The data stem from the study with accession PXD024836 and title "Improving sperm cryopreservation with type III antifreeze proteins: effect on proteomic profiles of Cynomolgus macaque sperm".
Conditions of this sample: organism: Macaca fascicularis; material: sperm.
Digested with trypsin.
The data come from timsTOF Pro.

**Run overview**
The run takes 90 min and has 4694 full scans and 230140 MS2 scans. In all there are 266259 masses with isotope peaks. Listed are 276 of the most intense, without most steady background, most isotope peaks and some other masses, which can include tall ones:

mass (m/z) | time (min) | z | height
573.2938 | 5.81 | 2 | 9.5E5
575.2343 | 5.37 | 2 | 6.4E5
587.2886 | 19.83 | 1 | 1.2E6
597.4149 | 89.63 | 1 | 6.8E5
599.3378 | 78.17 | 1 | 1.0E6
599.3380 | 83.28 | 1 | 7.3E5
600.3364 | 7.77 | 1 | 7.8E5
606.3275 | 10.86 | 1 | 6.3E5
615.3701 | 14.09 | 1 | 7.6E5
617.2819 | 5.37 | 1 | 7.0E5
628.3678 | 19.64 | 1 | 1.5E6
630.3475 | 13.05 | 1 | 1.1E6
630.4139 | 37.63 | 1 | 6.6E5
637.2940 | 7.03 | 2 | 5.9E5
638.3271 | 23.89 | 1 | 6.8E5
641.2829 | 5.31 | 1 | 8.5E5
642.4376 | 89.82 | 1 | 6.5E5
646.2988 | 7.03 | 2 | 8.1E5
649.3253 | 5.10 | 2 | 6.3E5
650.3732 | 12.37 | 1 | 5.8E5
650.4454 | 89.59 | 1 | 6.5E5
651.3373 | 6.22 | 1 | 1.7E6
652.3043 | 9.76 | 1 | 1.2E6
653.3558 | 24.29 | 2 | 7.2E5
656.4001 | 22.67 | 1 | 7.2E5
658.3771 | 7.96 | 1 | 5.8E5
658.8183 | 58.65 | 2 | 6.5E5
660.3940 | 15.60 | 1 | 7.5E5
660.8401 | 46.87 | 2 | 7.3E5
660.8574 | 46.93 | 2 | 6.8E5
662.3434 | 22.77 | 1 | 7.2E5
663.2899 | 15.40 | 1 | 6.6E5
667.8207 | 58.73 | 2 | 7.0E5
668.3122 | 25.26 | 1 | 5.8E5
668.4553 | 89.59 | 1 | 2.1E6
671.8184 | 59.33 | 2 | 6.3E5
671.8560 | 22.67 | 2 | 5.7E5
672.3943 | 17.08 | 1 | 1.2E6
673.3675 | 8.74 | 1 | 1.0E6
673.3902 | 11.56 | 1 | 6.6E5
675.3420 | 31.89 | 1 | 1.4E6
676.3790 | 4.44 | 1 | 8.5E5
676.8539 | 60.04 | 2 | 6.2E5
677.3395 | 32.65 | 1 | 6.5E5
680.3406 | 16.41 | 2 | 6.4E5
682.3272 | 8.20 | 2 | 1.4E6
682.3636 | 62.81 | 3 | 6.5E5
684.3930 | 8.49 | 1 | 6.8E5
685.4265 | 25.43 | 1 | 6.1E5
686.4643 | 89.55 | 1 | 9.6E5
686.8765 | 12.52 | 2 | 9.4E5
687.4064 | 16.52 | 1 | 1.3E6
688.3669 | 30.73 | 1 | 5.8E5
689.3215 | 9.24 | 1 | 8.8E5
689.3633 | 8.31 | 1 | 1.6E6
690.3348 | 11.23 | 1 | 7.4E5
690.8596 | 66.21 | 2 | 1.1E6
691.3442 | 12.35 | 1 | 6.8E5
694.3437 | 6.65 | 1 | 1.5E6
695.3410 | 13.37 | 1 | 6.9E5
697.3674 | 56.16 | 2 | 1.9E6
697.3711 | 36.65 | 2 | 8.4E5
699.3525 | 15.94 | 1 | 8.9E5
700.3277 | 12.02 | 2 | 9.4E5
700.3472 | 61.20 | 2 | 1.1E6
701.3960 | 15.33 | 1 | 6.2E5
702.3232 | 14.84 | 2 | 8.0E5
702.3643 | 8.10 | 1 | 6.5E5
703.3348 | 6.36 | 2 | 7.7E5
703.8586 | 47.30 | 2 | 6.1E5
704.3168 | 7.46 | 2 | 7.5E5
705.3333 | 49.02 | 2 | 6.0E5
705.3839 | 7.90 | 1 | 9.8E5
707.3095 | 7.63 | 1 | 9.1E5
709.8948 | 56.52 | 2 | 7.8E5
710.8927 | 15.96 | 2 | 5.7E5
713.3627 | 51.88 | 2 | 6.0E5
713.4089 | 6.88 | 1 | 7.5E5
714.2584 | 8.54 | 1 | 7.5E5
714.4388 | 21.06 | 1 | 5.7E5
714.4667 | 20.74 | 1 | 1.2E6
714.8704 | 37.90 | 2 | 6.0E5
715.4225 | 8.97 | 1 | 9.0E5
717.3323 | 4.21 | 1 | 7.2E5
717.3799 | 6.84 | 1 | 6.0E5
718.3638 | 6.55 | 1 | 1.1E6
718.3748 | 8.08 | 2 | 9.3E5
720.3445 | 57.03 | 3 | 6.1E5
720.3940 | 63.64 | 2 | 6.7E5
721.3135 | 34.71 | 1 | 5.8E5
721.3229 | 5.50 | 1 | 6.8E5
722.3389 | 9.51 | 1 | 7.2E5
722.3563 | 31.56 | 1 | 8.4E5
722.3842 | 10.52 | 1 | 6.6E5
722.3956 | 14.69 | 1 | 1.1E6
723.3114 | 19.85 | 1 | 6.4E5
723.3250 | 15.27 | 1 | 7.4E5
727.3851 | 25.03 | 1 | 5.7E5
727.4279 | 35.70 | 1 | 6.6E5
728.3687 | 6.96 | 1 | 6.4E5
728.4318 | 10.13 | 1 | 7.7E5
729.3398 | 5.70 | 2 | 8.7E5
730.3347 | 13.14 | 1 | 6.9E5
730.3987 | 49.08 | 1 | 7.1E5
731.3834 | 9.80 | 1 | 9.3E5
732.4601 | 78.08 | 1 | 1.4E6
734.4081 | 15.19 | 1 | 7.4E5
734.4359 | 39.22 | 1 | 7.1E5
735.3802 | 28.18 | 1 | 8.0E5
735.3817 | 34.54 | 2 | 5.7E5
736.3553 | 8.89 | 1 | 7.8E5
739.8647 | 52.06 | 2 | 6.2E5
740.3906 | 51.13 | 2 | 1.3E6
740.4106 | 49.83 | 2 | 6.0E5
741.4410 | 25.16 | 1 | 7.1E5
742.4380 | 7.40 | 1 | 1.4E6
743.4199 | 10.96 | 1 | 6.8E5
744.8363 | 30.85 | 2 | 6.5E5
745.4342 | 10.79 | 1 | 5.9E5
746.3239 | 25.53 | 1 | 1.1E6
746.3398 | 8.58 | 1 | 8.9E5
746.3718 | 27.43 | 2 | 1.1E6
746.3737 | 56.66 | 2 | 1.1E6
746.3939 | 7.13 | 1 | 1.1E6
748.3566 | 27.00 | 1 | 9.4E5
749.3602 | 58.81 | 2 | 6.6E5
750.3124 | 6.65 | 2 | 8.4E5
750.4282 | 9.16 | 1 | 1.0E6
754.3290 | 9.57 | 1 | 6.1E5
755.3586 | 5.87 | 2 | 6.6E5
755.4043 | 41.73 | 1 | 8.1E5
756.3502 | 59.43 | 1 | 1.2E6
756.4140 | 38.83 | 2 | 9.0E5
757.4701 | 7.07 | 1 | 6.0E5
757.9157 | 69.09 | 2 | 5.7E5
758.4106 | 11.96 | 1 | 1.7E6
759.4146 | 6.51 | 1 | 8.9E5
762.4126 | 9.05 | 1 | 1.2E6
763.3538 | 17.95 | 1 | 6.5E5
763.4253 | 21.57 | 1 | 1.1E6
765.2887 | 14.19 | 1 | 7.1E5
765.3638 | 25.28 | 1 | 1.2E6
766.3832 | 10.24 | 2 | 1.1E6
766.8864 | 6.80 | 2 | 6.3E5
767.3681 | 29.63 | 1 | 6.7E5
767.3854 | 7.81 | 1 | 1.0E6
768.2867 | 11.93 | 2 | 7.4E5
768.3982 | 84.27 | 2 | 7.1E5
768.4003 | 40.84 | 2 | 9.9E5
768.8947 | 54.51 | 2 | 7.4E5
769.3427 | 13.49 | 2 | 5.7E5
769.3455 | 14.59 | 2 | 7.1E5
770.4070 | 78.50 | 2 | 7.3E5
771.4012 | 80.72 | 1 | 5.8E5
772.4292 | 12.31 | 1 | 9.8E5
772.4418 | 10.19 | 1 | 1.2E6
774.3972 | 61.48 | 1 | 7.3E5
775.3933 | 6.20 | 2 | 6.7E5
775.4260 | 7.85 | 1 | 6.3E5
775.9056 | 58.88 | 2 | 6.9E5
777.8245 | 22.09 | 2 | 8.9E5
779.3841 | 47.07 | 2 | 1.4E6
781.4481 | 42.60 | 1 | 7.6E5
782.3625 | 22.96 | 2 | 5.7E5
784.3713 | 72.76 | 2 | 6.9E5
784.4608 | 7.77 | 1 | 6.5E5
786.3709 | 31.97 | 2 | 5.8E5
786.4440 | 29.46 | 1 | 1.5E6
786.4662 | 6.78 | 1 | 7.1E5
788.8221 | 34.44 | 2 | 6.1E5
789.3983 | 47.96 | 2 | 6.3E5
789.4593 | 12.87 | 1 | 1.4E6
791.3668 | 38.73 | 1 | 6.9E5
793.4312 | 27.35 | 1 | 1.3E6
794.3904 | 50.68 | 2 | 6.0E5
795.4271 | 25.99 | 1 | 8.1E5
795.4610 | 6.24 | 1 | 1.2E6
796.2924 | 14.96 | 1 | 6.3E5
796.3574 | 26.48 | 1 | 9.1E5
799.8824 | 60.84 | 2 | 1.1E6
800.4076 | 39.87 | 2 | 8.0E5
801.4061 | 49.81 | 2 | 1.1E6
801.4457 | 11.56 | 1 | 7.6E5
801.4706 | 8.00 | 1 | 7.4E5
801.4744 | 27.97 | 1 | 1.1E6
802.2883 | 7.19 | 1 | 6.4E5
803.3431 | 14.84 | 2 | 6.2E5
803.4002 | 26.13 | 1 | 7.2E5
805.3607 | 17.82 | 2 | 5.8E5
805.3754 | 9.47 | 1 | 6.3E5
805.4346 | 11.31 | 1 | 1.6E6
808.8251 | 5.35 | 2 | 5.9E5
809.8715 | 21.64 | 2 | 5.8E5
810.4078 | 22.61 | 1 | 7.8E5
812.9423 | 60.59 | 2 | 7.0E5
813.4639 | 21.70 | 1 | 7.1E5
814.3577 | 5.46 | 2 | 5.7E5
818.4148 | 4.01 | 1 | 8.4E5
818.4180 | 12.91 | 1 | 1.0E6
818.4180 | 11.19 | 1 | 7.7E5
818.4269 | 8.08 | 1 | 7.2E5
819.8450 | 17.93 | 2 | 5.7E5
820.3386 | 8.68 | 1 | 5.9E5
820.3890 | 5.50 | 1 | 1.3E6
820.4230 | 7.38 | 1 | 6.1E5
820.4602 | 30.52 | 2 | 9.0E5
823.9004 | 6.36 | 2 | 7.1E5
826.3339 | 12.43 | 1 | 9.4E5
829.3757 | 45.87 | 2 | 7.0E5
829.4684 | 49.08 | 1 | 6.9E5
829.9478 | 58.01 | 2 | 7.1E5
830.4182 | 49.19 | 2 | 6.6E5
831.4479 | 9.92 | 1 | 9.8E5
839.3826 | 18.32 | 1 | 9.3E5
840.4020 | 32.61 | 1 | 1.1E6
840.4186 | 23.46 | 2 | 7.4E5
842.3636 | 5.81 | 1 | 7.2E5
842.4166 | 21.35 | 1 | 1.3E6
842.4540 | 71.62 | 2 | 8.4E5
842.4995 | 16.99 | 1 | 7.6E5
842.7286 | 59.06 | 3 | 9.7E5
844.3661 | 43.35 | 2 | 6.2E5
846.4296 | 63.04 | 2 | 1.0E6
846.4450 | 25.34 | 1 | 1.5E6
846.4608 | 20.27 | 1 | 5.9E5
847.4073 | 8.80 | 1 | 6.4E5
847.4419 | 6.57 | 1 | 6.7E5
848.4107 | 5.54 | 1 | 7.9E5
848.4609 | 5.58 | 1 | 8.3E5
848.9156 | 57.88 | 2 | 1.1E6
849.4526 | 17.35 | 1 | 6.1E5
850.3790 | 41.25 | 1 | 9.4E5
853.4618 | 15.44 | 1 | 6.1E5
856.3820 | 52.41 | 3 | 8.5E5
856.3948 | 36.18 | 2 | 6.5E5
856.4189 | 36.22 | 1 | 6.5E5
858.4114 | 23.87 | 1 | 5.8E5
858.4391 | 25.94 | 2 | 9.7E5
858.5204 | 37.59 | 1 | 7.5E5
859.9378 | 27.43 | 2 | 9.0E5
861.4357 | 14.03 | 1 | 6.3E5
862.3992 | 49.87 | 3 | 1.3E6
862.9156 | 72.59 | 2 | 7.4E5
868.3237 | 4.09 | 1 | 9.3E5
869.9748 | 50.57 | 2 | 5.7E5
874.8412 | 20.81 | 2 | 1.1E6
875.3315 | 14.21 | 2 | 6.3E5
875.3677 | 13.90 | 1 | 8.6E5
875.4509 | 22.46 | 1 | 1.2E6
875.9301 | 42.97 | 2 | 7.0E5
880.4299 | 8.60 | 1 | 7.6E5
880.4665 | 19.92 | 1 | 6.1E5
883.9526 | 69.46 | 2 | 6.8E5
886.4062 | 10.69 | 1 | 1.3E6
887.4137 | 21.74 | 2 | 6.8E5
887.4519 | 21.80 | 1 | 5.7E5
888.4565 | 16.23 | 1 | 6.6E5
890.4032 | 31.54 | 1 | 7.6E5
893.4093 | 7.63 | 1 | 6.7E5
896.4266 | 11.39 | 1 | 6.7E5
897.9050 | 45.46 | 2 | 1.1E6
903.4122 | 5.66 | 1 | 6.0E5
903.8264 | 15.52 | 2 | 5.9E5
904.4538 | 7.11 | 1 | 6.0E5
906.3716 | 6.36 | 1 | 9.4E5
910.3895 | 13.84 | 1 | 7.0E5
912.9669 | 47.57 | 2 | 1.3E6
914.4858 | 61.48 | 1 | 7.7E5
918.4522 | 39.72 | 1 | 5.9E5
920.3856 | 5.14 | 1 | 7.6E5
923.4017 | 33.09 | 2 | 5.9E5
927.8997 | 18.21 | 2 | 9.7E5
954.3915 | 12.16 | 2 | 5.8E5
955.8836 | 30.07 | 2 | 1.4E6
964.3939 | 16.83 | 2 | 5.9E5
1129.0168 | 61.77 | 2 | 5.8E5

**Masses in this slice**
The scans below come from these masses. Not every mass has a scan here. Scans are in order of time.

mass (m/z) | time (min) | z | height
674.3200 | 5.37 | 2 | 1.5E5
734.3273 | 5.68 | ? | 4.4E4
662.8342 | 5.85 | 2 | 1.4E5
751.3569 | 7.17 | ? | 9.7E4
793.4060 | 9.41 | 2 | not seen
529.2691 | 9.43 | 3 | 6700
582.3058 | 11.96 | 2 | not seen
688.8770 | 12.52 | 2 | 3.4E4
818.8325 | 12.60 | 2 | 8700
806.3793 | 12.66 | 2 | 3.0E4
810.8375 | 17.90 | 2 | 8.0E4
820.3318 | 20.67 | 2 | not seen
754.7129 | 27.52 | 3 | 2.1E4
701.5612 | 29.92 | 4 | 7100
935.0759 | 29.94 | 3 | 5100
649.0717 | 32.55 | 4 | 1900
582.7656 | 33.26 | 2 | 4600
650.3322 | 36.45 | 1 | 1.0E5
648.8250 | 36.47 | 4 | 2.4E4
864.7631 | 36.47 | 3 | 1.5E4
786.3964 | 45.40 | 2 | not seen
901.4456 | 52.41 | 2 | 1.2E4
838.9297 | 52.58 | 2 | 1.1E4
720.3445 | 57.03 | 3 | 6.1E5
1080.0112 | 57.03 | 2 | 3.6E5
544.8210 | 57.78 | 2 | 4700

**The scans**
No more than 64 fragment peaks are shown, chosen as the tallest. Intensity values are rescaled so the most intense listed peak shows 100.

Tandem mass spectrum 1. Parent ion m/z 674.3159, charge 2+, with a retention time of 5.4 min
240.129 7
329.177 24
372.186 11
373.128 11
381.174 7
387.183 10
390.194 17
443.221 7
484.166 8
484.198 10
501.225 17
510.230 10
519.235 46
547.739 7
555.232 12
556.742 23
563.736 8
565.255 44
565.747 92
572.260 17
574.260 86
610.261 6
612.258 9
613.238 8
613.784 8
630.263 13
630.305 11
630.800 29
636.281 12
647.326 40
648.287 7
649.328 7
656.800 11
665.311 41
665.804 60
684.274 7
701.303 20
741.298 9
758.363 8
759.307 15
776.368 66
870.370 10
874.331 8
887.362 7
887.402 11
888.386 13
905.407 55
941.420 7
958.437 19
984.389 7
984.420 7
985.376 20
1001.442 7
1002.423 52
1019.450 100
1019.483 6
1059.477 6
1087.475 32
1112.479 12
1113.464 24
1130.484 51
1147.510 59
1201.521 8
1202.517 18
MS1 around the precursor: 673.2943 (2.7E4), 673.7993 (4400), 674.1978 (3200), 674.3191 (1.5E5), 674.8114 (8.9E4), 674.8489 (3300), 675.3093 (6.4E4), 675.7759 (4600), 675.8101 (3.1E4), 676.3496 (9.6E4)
Assignment: SLQNEEKEENK
Certainty: 0.99
Fragment ions: y3 at 390.194; y4 at 519.235; y5 at 647.326; y6 at 776.368; y7 at 905.407; y8 at 1019.450; y8(2+) at 510.230; y9 at 1147.510; y9(2+) at 574.260; y10(2+) at 630.800; b3 at 329.177; b4 at 443.221; b5 at 572.260; b6 at 701.303; b8 at 958.437; b9 at 1087.475; b10 at 1201.521; y3-H2O at 372.186; y4-H2O at 501.225; y5-NH3 at 630.305; y6-H2O at 758.363; y7-H2O at 887.402; y7-NH3 at 888.386; y8-H2O at 1001.442; y8-NH3 at 1002.423; y9-NH3 at 1130.484; y9-H2O(2+) at 565.255; y9-NH3(2+) at 565.747; b5-NH3 at 555.232; b6-NH3 at 684.274; a9 at 1059.477; precursor-H2O(2+) at 665.311; precursor-NH3(2+) at 665.804; int(NEE) at 373.128; int(EEK) at 387.183

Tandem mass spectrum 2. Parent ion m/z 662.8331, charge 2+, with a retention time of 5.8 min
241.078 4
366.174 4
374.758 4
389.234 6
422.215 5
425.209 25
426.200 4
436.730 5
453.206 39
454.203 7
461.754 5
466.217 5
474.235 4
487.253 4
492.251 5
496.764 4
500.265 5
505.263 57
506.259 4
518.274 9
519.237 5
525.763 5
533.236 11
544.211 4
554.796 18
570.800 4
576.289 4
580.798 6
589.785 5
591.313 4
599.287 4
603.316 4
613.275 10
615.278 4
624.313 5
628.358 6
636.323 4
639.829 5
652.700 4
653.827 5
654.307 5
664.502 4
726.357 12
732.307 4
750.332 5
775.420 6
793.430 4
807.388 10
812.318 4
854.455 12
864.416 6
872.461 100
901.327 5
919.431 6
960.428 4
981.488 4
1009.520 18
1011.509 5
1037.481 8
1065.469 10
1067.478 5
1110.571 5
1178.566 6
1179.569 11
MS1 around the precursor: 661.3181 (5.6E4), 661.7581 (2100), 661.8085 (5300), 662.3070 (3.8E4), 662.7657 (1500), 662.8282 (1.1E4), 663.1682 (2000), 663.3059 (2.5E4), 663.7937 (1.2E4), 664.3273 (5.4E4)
Assignment: SEVHPEKEELK
Certainty: 0.99
Fragment ions: y3 at 389.234; y4 at 518.274; y6 at 775.420; y7 at 872.461; y7(2+) at 436.730; y8 at 1009.520; y8(2+) at 505.263; y9(2+) at 554.796; b4 at 453.206; b7 at 807.388; b9 at 1065.469; b9(2+) at 533.236; b10 at 1178.566; b10(2+) at 589.785; y4-H2O at 500.265; y5-H2O at 628.358; y7-H2O at 854.455; a4 at 425.209; a9 at 1037.481; precursor-H2O(2+) at 653.827; int(EVH) at 366.174; int(HPEK) at 492.251; int(PEKEE) at 613.275; int(PEKEEL) at 726.357

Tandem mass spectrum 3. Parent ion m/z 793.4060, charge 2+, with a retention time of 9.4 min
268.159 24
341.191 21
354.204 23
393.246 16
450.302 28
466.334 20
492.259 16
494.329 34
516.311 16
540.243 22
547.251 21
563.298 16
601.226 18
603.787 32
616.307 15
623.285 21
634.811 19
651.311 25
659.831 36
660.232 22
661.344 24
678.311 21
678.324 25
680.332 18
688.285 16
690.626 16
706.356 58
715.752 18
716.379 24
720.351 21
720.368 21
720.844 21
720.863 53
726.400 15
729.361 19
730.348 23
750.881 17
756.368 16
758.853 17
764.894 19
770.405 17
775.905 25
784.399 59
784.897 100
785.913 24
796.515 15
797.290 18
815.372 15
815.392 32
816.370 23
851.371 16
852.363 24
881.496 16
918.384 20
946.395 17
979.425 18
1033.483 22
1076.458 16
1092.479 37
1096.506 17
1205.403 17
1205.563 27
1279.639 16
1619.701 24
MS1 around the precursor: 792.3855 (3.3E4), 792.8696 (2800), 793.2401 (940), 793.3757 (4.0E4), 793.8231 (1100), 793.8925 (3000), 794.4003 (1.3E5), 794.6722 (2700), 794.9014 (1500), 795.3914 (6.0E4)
Assignment: GPLLLNYHDAHAHK
Certainty: 0.99
Fragment ions: y4 at 492.259; y5 at 563.298; y6 at 678.324; y7 at 815.392; y9 at 1092.479; y10 at 1205.563; y11(2+) at 659.831; y12(2+) at 716.379; y13(2+) at 764.894; b3 at 268.159; b5 at 494.329; b11(2+) at 616.307; b13(2+) at 720.368; y11-NH3(2+) at 651.311; y13-NH3(2+) at 756.368; a5 at 466.334; precursor-H2O(2+) at 784.399; precursor-NH3(2+) at 784.897

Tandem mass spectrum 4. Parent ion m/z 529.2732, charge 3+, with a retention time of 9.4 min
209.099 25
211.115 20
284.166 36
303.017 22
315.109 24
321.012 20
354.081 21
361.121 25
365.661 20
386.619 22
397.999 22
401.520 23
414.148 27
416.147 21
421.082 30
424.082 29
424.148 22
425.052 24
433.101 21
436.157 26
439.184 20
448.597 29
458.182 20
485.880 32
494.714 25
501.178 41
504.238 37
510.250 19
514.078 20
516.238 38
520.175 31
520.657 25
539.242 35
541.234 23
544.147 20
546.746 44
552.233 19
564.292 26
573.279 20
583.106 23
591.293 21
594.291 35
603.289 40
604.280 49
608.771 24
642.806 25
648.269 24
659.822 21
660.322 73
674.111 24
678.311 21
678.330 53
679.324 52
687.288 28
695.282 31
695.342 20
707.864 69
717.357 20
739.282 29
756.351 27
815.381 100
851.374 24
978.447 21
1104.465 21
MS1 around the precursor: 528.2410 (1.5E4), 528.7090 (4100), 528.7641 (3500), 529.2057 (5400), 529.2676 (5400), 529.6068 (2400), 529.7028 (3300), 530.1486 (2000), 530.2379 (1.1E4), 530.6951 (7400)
The same neutral mass as scan 3, in a different charge state and at about the same time. Shared peaks include scan 3's y6, y7 and y11(2+).
Assignment: GPLLLNYHDAHAHK
Certainty: 0.90
Fragment ions: y2 at 284.166; y6 at 678.330; y7 at 815.381; y8 at 978.447; y9(2+) at 546.746; y10(2+) at 603.289; y11(2+) at 659.822; y6-H2O at 660.322; y10-H2O(2+) at 594.291; y12-NH3(2+) at 707.864

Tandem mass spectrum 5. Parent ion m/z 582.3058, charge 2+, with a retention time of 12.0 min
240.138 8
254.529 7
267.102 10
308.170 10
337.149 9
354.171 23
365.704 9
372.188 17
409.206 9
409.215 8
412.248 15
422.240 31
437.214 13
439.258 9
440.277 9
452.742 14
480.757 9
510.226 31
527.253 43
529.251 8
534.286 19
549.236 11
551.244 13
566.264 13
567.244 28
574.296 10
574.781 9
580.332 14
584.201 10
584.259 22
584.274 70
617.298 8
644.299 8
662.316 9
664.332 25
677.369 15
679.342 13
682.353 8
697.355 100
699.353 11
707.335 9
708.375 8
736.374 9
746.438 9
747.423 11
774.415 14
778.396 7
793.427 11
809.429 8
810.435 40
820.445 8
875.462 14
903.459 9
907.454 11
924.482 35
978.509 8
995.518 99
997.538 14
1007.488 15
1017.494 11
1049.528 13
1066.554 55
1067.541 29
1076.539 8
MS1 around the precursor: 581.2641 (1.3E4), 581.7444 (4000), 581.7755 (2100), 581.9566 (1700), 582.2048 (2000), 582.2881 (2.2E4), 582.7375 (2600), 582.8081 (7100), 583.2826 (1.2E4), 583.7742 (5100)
Assignment: PAANILGHENK
Certainty: 0.99
Fragment ions: y4 at 527.253; y5 at 584.274; y6 at 697.355; y7 at 810.435; y8 at 924.482; y9 at 995.518; y10 at 1066.554; b4 at 354.171; b6 at 580.332; b8 at 774.415; b9 at 903.459; b10 at 1017.494; y3-H2O at 372.188; y4-NH3 at 510.226; y5-H2O at 566.264; y5-NH3 at 567.244; y6-H2O at 679.342; y8-NH3 at 907.454; y10-NH3 at 1049.528; b4-NH3 at 337.149; a9 at 875.462; int(LGH) at 308.170

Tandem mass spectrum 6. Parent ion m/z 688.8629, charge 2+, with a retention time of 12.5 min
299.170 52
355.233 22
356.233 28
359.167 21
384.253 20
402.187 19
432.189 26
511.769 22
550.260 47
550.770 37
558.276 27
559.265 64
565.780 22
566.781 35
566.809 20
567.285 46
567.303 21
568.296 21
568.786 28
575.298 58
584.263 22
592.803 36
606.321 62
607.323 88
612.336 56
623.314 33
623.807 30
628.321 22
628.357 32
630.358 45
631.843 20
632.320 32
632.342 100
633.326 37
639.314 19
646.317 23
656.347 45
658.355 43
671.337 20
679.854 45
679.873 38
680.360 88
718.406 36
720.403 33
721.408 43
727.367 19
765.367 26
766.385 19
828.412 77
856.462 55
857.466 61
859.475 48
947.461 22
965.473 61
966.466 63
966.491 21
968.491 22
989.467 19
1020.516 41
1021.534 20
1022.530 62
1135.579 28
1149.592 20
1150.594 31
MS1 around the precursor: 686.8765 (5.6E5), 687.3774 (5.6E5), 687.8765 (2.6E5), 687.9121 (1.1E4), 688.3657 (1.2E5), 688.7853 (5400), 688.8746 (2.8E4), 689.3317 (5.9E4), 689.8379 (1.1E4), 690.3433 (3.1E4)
Assignment: IQGIHTDHNTLK
Certainty: 0.99
Fragment ions: y5 at 612.336; y6 at 727.367; y7 at 828.412; y8 at 965.473; y10 at 1135.579; y10(2+) at 568.296; y11(2+) at 632.320; b3 at 299.170; b10(2+) at 559.265; y8-H2O at 947.461; y11-H2O(2+) at 623.314; y11-NH3(2+) at 623.807; b6-H2O at 632.342; b6-NH3 at 633.326; b10-H2O(2+) at 550.260; precursor-H2O(2+) at 679.854

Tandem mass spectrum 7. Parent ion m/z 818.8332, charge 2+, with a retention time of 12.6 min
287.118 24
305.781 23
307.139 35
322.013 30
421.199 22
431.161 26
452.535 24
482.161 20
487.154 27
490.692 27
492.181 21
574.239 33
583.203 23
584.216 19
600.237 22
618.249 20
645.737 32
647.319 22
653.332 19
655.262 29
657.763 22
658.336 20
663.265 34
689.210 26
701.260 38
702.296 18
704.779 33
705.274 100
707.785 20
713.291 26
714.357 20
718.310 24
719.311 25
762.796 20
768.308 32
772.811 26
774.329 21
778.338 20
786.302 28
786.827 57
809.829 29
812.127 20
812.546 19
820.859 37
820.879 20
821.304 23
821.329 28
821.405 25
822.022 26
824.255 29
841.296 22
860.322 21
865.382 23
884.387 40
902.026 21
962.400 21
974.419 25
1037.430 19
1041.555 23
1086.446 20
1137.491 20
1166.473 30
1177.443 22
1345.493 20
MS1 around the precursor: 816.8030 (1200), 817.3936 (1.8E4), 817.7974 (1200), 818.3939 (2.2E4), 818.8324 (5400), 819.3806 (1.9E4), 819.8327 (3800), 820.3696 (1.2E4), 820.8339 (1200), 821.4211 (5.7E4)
Assignment: IDT(-h2o)C(cam)QGDSGGPLM(ox)C(cam)K
Certainty: 0.30
Fragment ions: y2 at 307.139; y8 at 865.382; y10 at 1037.430; y12(2+) at 663.265; y13(2+) at 704.779; b5 at 600.237; y7-CH4SO at 714.357; y9-H2O at 962.400; y11-H2O(2+) at 574.239; b8-H2O at 841.296; b12-NH3 at 1166.473; precursor-H2O(2+) at 809.829

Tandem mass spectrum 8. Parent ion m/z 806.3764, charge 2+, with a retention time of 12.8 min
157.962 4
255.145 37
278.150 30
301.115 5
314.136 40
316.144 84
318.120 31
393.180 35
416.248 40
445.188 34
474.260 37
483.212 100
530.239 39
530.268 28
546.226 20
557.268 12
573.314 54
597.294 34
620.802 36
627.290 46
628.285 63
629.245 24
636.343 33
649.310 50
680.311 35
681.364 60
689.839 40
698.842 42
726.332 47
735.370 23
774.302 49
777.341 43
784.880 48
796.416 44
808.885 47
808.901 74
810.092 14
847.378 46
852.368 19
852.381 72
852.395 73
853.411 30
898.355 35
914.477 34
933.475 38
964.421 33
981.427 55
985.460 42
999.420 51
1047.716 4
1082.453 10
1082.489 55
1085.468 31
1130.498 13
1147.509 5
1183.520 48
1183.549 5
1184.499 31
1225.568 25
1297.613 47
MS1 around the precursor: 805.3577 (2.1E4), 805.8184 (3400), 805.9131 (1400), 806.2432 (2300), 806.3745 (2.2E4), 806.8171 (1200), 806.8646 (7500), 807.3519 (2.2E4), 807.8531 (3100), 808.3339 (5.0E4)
Assignment: SEVLTTEPQPHDMK
Certainty: 0.99
Fragment ions: y2 at 278.150; y3 at 393.180; y4 at 530.239; y5 at 627.290; y7 at 852.395; y8 at 981.427; y9 at 1082.489; y10 at 1183.549; b3 at 316.144; y8-NH3 at 964.421; y12-NH3(2+) at 689.839

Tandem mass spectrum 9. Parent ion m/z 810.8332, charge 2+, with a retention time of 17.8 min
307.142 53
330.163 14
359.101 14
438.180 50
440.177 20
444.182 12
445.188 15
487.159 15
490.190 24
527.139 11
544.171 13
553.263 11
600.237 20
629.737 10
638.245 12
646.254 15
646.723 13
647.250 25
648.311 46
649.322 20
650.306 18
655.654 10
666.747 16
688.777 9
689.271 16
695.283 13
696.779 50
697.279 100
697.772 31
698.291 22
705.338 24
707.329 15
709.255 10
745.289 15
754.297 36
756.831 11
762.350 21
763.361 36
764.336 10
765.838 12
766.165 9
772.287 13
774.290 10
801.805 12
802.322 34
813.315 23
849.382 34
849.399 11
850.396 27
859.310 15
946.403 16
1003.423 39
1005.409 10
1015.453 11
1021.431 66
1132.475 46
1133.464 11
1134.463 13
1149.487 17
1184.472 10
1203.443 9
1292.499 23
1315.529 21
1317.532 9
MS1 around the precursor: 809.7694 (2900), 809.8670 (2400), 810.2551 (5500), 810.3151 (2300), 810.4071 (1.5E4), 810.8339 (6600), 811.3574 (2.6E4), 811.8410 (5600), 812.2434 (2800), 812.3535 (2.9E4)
Assignment: IDT(-h2o)C(cam)QGDSGGPLMC(cam)K
Certainty: 0.55
Also possible: IDTC(cam)QGD(-h2o)SGGPLMC(cam)K (0.30); ID(-h2o)TC(cam)QGDSGGPLMC(cam)K (0.05)
Fragment ions, assuming the first: y2 at 307.142; y3 at 438.180; y5 at 648.311; y6 at 705.338; y7 at 762.350; y8 at 849.399; y10 at 1021.431; y11 at 1149.487; y13(2+) at 696.779; y14(2+) at 754.297; b5 at 600.237; b7 at 772.287; b8 at 859.310; y9-H2O at 946.403; y10-H2O at 1003.423; y11-NH3 at 1132.475; y12-NH3 at 1292.499; y12-H2O(2+) at 646.254; y14-H2O(2+) at 745.289; precursor-NH3(2+) at 802.322

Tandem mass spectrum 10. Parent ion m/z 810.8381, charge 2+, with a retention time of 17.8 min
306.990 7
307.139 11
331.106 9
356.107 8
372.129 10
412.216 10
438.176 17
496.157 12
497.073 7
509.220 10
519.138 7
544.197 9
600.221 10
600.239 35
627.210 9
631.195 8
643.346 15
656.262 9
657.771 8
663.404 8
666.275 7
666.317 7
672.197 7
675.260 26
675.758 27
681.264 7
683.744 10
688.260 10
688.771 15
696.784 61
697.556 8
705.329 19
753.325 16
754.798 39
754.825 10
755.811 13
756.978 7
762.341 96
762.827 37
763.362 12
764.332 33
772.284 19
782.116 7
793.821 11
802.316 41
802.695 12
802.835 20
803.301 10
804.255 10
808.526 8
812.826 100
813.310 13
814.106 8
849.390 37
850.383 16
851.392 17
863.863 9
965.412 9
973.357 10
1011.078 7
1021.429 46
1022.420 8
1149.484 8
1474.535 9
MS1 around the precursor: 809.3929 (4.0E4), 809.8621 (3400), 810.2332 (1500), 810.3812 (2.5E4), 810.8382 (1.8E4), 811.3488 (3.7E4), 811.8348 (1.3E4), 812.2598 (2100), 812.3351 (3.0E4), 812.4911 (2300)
Assignment: IDT(-h2o)C(cam)QGDSGGPLMC(cam)K
Certainty: 0.75
Also possible: ID(-h2o)TC(cam)QGDSGGPLMC(cam)K (0.10)
Fragment ions, assuming the first: y2 at 307.139; y3 at 438.176; y6 at 705.329; y7 at 762.341; y8 at 849.390; y10 at 1021.429; y11 at 1149.484; y13(2+) at 696.784; b5 at 600.239; b7 at 772.284; b10 at 973.357; b14 at 1474.535; y13-NH3(2+) at 688.260; precursor-NH3(2+) at 802.316; int(T(-h2o)C(cam)Q) at 372.129

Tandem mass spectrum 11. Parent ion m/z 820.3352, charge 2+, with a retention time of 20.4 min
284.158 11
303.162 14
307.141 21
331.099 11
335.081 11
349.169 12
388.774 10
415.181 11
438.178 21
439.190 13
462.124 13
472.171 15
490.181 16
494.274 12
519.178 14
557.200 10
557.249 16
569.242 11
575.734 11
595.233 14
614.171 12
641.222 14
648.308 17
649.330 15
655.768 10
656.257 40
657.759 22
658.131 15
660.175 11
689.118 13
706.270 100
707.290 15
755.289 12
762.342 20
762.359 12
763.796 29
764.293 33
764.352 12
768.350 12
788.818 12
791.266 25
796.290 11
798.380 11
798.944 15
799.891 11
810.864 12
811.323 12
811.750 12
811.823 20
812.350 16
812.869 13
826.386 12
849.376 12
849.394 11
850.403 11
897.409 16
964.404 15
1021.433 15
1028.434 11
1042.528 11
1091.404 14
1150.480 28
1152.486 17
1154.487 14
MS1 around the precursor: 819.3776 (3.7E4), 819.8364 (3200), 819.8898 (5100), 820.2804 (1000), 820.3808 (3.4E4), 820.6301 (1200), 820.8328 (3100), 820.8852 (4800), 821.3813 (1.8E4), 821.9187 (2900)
Assignment: IDTC(cam)Q(deam)GDSGGPLMC(cam)K
Certainty: 0.99
Fragment ions: y2 at 307.141; y3 at 438.178; y5 at 648.308; y7 at 762.359; y8 at 849.394; y9 at 964.404; y10 at 1021.433; y11 at 1150.480; y11(2+) at 575.734; y12(2+) at 655.768; y13(2+) at 706.270; y14(2+) at 763.796; y14-NH3(2+) at 755.289; precursor-H2O(2+) at 811.323; precursor-NH3(2+) at 811.823; int(C(cam)Q(deam)GD) at 462.124; y14(2+) 13C at 764.293; y8 13C at 850.403

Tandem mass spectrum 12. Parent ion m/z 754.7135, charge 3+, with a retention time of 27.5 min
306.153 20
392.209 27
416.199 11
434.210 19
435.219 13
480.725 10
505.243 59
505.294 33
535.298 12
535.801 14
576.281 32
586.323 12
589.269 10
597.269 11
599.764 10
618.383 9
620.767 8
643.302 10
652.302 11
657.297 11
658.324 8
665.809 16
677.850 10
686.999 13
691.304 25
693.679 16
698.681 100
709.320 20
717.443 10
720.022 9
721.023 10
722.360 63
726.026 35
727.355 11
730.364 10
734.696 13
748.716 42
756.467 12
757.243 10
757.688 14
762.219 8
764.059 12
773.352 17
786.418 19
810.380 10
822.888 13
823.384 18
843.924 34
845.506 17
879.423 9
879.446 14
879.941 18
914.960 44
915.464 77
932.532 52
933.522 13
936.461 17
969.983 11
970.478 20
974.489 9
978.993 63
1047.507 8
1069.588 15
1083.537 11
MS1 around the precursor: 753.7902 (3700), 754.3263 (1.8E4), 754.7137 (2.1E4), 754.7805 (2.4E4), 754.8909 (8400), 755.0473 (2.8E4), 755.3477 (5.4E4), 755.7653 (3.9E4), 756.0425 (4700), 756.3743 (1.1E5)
Assignment: PAHQAADLSSNTHSQVLLTGSK
Certainty: 0.99
Fragment ions: y4 at 392.209; y5 at 505.294; y6 at 618.383; y7 at 717.443; y8 at 845.506; y9 at 932.532; y10 at 1069.588; y10(2+) at 535.298; y15(2+) at 786.418; y16(2+) at 843.924; y17(2+) at 879.446; y18(2+) at 914.960; y19(2+) at 978.993; y20(2+) at 1047.507; y20(3+) at 698.681; y21(3+) at 722.360; b3 at 306.153; b4 at 434.210; b5 at 505.243; b6 at 576.281; b7 at 691.304; b12(2+) at 597.269; b13(2+) at 665.809; b14(2+) at 709.320; b15(2+) at 773.352; b16(2+) at 822.888; b17(2+) at 879.423; y13-NH3(2+) at 677.850; y19-H2O(2+) at 969.983; y19-NH3(2+) at 970.478; b4-H2O at 416.199; b10-H2O(2+) at 480.725; b13-NH3(2+) at 657.297; precursor-H2O(3+) at 748.716; y10(2+) 13C at 535.801; b16(2+) 13C at 823.384; y17(2+) 13C at 879.941; y18(2+) 13C at 915.464

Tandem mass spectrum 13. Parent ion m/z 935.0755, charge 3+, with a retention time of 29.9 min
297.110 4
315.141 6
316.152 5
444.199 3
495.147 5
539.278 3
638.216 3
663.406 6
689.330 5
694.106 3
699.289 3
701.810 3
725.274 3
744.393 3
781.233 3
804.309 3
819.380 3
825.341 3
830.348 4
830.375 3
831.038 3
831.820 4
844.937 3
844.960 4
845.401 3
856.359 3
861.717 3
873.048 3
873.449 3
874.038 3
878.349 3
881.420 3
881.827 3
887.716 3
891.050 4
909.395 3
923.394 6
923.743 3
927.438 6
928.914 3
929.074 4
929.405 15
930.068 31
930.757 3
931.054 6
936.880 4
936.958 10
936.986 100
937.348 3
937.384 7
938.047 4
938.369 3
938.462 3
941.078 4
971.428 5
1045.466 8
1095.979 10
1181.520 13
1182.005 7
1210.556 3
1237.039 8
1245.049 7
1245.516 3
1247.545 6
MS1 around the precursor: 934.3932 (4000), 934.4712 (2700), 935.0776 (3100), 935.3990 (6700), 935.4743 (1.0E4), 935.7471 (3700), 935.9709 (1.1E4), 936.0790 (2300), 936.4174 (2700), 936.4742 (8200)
Assignment: WQQGNTFSC(cam)SVMHEALHNHYTQK
Certainty: 0.60
Fragment ions: y4 at 539.278; y7 at 927.438; y11(2+) at 689.330; y16(2+) at 971.428; y21(2+) at 1245.049; y22(3+) at 873.048; b2 at 315.141; precursor-H2O(3+) at 929.074; precursor-NH3(3+) at 929.405

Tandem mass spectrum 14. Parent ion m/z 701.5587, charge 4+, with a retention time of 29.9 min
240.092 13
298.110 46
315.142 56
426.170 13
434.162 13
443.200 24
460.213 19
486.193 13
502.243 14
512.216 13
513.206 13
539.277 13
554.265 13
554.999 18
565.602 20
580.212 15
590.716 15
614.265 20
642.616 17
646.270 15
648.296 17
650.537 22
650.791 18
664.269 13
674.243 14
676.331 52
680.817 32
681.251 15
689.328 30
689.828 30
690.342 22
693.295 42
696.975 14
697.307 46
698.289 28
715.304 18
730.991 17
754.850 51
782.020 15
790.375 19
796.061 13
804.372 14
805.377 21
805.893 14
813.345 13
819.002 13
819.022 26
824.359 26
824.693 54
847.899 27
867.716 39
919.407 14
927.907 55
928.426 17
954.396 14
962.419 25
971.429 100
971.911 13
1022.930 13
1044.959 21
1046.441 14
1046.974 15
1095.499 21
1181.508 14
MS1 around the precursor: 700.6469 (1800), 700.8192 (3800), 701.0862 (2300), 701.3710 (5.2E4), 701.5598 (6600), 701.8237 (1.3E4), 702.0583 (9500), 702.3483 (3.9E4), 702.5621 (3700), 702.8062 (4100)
Assignment: WQQGNTFSC(cam)SVMHEALHNHYTQK
Certainty: 0.99
Fragment ions: y4 at 539.277; y5 at 676.331; y6 at 790.375; y11(2+) at 689.328; y12(2+) at 754.850; y13(2+) at 804.372; y14(2+) at 847.899; y14(3+) at 565.602; y15(2+) at 927.907; y16(2+) at 971.429; y17(2+) at 1044.959; y17(3+) at 696.975; y18(2+) at 1095.499; b2 at 315.142; b3 at 443.200; b5 at 614.265; b6 at 715.304; y11-NH3(2+) at 680.817; y15-NH3(2+) at 919.407; y16-H2O(2+) at 962.419; b2-NH3 at 298.110; b3-NH3 at 426.170; b6-NH3 at 698.289; precursor-NH3(4+) at 697.307; y11(2+) 13C at 689.828

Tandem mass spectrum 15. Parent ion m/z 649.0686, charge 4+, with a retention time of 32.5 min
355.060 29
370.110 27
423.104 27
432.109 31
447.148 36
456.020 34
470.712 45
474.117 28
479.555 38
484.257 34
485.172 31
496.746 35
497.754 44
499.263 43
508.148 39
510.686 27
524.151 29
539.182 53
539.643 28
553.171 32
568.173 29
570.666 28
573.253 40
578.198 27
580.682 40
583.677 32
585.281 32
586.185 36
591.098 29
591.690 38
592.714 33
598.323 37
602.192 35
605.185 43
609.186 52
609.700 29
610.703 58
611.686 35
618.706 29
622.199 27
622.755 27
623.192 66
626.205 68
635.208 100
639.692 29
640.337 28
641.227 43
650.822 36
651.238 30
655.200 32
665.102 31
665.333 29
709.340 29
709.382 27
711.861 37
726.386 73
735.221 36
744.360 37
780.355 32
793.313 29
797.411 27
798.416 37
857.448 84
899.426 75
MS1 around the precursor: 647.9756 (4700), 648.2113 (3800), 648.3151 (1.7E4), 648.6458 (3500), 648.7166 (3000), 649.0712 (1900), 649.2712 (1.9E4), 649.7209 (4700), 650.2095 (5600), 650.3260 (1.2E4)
Assignment: KLQC(cam)VDLHIISN(deam)DVC(cam)AQVHSQK
Certainty: 0.80
Fragment ions: y4 at 499.263; y5 at 598.323; y6 at 726.386; y7 at 797.411; b6 at 744.360; b7 at 857.448; b8(2+) at 497.754; b12(2+) at 711.861; y6-NH3 at 709.340; y8-NH3(2+) at 470.712

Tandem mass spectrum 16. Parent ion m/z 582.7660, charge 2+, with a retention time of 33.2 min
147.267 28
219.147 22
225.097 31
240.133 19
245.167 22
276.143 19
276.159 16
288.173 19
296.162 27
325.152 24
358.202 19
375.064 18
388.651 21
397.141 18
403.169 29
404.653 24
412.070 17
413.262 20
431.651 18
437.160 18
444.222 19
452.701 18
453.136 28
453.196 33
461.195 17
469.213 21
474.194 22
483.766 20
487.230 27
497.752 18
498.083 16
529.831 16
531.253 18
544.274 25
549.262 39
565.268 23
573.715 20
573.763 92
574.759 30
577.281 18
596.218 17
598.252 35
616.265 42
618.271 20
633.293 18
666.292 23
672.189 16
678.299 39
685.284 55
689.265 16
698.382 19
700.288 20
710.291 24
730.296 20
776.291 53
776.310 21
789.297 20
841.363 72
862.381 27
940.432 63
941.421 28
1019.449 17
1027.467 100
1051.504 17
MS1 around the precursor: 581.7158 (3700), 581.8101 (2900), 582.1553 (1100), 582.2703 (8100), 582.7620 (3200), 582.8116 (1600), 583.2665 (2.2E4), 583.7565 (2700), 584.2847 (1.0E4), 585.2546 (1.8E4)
Assignment: no reliable match

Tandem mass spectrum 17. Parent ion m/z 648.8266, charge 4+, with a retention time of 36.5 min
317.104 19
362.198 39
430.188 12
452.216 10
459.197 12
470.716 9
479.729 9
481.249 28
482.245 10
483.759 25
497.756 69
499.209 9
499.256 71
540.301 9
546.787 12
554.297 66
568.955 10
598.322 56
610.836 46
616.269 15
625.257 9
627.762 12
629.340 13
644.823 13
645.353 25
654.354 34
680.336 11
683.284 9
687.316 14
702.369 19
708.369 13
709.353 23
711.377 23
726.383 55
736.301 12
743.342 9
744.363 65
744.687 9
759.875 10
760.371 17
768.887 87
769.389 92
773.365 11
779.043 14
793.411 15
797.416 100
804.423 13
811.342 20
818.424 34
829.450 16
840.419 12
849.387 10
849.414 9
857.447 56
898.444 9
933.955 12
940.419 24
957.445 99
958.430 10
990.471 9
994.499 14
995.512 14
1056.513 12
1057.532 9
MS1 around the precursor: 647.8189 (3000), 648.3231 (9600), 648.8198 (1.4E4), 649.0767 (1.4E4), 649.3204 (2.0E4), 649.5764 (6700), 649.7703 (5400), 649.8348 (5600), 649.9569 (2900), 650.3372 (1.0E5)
Assignment: KLQC(cam)VDLHIISNDVC(cam)AQVHSQK
Certainty: 0.99
Fragment ions: y3 at 362.198; y4 at 499.256; y5 at 598.322; y6 at 726.383; y7 at 797.416; y8 at 957.445; y9 at 1056.513; y13(2+) at 743.342; b5 at 629.340; b6 at 744.363; b7 at 857.447; b8 at 994.499; b8(2+) at 497.756; b9(2+) at 554.297; b10(2+) at 610.836; b11(2+) at 654.354; b12(2+) at 711.377; b13(2+) at 768.887; b14(2+) at 818.424; b15(2+) at 898.444; b16(2+) at 933.955; b20(3+) at 773.365; y4-H2O at 481.249; y6-H2O at 708.369; y6-NH3 at 709.353; y8-NH3 at 940.419; y8-NH3(2+) at 470.716; b7-NH3 at 840.419; b11-H2O(2+) at 645.353; b12-H2O(2+) at 702.369; b13-H2O(2+) at 759.875; b13-NH3(2+) at 760.371; a7 at 829.450; int(SND) at 317.104; int(ISND) at 430.188; int(VC(cam)AQ) at 459.197; b13(2+) 13C at 769.389

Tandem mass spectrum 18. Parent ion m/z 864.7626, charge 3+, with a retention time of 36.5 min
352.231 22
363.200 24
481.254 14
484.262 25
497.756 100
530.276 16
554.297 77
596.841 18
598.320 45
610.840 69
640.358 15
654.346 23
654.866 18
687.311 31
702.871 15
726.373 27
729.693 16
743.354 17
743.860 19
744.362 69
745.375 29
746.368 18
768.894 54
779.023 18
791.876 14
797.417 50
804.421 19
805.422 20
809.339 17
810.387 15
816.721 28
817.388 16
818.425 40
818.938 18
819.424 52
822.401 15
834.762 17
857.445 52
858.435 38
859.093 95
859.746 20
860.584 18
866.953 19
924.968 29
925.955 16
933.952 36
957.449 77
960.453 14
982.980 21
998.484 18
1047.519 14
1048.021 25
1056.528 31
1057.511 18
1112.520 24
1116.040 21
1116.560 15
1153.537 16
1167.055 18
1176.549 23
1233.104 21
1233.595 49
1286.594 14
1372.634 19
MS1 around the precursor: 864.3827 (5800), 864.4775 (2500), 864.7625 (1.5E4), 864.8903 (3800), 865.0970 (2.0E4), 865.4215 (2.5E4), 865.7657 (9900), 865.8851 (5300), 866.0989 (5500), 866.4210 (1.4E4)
The same neutral mass as scan 17, in a different charge state and at about the same time. The peaks in common include that scan's b14(2+), b16(2+), y5, y6, y7, y8, y9 and y13(2+).
Assignment: KLQC(cam)VDLHIISNDVC(cam)AQVHSQK
Certainty: 0.99
Fragment ions: y5 at 598.320; y6 at 726.373; y7 at 797.417; y8 at 957.449; y9 at 1056.528; y12 at 1372.634; y13(2+) at 743.354; y16(2+) at 924.968; b4 at 530.276; b6 at 744.362; b7 at 857.445; b8(2+) at 497.756; b9(2+) at 554.297; b10(2+) at 610.840; b11(2+) at 654.346; b13(2+) at 768.894; b14(2+) at 818.425; b16(2+) at 933.952; b18(2+) at 1047.519; b19(2+) at 1116.040; y4-H2O at 481.254; y10-H2O at 1153.537; y20-H2O(2+) at 1167.055; b3-H2O at 352.231; b12-NH3(2+) at 702.871; precursor-NH3(3+) at 859.093; y13(2+) 13C at 743.860; b18(2+) 13C at 1048.021

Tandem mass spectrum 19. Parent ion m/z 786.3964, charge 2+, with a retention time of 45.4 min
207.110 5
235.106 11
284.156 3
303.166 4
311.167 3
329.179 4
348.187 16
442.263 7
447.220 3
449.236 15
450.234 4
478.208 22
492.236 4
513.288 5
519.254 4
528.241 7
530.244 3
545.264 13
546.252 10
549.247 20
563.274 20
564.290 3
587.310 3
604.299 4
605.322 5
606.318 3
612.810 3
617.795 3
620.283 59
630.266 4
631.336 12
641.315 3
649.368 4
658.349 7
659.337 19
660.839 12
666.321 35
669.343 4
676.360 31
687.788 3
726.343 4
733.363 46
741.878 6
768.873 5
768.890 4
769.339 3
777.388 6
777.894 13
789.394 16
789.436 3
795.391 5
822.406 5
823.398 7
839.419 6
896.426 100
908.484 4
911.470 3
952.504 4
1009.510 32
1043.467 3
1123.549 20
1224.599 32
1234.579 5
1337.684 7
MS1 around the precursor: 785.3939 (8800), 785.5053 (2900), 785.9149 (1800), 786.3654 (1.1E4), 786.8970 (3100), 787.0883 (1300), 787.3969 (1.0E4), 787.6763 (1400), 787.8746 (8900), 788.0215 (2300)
Assignment: AYLTNLYIAADSEK
Certainty: 0.99
Fragment ions: y4 at 478.208; y5 at 549.247; y6 at 620.283; y7 at 733.363; y8 at 896.426; y9 at 1009.510; y10 at 1123.549; y11 at 1224.599; y11(2+) at 612.810; y12 at 1337.684; y12(2+) at 669.343; b2 at 235.106; b3 at 348.187; b4 at 449.236; b5 at 563.274; b6 at 676.360; b7 at 839.419; b8 at 952.504; y12-NH3(2+) at 660.839; y13-H2O(2+) at 741.878; b5-H2O at 545.264; b5-NH3 at 546.252; b6-H2O at 658.349; b6-NH3 at 659.337; a2 at 207.110; precursor-H2O(2+) at 777.388; int(LTN-H2O) at 311.167; int(LTN) at 329.179; int(LTNL) at 442.263

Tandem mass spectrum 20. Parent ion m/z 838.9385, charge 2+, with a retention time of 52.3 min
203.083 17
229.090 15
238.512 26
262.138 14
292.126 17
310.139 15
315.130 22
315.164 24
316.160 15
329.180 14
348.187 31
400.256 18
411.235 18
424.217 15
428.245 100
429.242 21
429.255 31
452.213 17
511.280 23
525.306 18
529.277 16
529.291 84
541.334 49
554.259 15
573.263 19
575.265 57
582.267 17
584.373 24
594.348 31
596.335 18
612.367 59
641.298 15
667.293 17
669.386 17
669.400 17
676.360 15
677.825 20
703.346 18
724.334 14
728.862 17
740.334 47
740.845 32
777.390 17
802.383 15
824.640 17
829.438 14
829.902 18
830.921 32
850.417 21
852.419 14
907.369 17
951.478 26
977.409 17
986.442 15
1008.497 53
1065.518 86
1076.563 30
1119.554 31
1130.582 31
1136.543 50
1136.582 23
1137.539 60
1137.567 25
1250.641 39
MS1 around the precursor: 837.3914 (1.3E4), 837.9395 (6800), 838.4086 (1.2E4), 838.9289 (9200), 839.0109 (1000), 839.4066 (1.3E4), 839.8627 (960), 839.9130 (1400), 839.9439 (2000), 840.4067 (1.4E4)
Assignment: SNIILAGGSTSFPGLDK
Certainty: 0.99
Fragment ions: y2 at 262.138; y5 at 529.291; y6 at 676.360; y9 at 951.478; y10 at 1008.497; y11 at 1065.518; y12 at 1136.543; b3 at 315.164; b4 at 428.245; b5 at 541.334; b6 at 612.367; b7 at 669.386; y5-H2O at 511.280; y8-NH3(2+) at 424.217; b6-H2O at 594.348; b12-H2O at 1130.582; a4 at 400.256; a6 at 584.373; y12 13C at 1137.539

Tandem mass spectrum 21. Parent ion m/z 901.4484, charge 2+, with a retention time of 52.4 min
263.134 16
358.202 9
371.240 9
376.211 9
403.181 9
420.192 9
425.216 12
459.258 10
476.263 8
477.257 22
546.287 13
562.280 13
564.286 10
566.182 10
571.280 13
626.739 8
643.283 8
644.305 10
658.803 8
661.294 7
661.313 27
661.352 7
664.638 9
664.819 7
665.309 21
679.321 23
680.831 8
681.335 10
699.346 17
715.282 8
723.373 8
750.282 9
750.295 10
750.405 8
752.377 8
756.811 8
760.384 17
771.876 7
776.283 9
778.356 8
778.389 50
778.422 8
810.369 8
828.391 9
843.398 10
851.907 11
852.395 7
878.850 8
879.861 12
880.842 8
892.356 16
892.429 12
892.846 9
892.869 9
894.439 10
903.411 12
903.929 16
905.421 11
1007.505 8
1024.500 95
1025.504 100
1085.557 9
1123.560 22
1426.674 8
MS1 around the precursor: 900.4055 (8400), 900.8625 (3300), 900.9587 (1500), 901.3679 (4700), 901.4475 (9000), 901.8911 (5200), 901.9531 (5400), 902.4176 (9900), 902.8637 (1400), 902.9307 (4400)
Assignment: VYLTSDVPVEGAFNYK
Certainty: 0.99
Fragment ions: y4 at 571.280; y6 at 699.346; y7 at 828.391; y9 at 1024.500; y10 at 1123.560; y10(2+) at 562.280; y13 at 1426.674; y15(2+) at 851.907; b2 at 263.134; b3 at 376.211; b4 at 477.257; b5 at 564.286; b6 at 679.321; b7 at 778.389; y7-H2O at 810.369; y15-NH3(2+) at 843.398; b3-H2O at 358.202; b4-H2O at 459.258; b5-H2O at 546.287; b6-H2O at 661.313; b7-H2O at 760.384; b10-H2O at 1085.557; precursor-H2O(2+) at 892.429; y9 13C at 1025.504

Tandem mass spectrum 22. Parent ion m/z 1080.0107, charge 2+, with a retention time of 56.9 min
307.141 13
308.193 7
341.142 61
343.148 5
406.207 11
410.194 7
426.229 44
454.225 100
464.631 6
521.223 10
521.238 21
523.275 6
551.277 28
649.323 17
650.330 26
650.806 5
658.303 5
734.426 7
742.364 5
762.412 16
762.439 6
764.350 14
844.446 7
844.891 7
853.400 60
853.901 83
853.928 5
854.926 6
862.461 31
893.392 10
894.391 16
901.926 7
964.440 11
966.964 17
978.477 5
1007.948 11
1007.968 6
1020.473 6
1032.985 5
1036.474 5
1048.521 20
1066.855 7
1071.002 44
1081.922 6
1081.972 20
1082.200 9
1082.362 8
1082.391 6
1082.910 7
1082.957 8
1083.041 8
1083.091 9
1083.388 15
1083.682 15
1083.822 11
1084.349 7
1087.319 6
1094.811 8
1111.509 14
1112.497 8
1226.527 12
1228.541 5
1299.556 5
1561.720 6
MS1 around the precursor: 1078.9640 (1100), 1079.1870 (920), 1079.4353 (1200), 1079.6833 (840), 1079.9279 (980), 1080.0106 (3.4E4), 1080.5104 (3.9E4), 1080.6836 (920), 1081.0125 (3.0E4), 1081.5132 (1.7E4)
Assignment: PENLPPLTADFAEDKDVC(cam)K
Certainty: 0.99
Fragment ions: y2 at 307.141; y3 at 406.207; y4 at 521.238; y5 at 649.323; y6 at 764.350; y7 at 893.392; y8 at 964.440; y9 at 1111.509; y10 at 1226.527; y15(2+) at 853.400; y17(2+) at 966.964; b3 at 341.142; b4 at 454.225; b5 at 551.277; b8 at 862.461; b10 at 1048.521; y15-NH3(2+) at 844.891; b8-H2O at 844.446; a4 at 426.229; precursor-H2O(2+) at 1071.002; int(LPP) at 308.193; y15(2+) 13C at 853.901

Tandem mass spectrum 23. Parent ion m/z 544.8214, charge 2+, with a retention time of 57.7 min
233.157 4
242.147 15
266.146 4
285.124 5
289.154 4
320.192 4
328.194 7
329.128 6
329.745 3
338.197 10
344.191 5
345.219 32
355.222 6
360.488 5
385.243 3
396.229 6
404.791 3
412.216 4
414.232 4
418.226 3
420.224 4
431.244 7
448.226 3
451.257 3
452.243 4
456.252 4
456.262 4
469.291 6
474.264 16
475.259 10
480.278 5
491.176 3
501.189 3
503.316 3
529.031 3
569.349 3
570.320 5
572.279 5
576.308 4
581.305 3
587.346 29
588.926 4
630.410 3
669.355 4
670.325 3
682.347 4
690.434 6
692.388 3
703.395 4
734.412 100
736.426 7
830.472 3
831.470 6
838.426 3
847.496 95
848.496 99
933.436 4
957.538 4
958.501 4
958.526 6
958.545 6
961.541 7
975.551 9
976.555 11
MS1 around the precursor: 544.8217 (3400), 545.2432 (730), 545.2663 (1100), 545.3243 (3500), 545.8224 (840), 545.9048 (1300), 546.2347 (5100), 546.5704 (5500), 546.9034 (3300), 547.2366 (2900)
Assignment: LQLFLEGLR
Certainty: 0.99
Fragment ions: y3 at 345.219; y4 at 474.264; y5 at 587.346; y6 at 734.412; y7 at 847.496; y8 at 975.551; b2 at 242.147; y3-NH3 at 328.194; y4-H2O at 456.252; y5-NH3 at 570.320; y7-NH3 at 830.472; y8-H2O at 957.538; y8-NH3 at 958.526; y7 13C at 848.496

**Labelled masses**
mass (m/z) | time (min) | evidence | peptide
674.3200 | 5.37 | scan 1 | SLQNEEKEENK
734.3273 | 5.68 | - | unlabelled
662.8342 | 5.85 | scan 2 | SEVHPEKEELK
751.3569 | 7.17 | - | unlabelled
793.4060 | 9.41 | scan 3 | GPLLLNYHDAHAHK
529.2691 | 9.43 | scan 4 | GPLLLNYHDAHAHK
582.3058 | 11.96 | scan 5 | PAANILGHENK
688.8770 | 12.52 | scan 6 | IQGIHTDHNTLK
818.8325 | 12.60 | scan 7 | IDT(-h2o)C(cam)QGDSGGPLM(ox)C(cam)K (only a guess)
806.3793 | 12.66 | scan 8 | SEVLTTEPQPHDMK
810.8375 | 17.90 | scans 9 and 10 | IDT(-h2o)C(cam)QGDSGGPLMC(cam)K (site uncertain)
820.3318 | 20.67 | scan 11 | IDTC(cam)Q(deam)GDSGGPLMC(cam)K
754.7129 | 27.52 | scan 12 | PAHQAADLSSNTHSQVLLTGSK
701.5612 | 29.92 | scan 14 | WQQGNTFSC(cam)SVMHEALHNHYTQK
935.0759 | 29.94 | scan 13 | WQQGNTFSC(cam)SVMHEALHNHYTQK (uncertain)
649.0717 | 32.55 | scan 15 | KLQC(cam)VDLHIISN(deam)DVC(cam)AQVHSQK (uncertain)
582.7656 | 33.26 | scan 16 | unlabelled
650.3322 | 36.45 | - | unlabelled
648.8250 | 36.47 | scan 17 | KLQC(cam)VDLHIISNDVC(cam)AQVHSQK
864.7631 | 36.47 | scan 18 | KLQC(cam)VDLHIISNDVC(cam)AQVHSQK
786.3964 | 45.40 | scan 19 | AYLTNLYIAADSEK
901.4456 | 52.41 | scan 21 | VYLTSDVPVEGAFNYK
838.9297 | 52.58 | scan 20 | SNIILAGGSTSFPGLDK
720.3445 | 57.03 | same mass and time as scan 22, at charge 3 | PENLPPLTADFAEDKDVC(cam)K
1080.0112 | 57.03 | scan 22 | PENLPPLTADFAEDKDVC(cam)K
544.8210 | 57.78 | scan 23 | LQLFLEGLR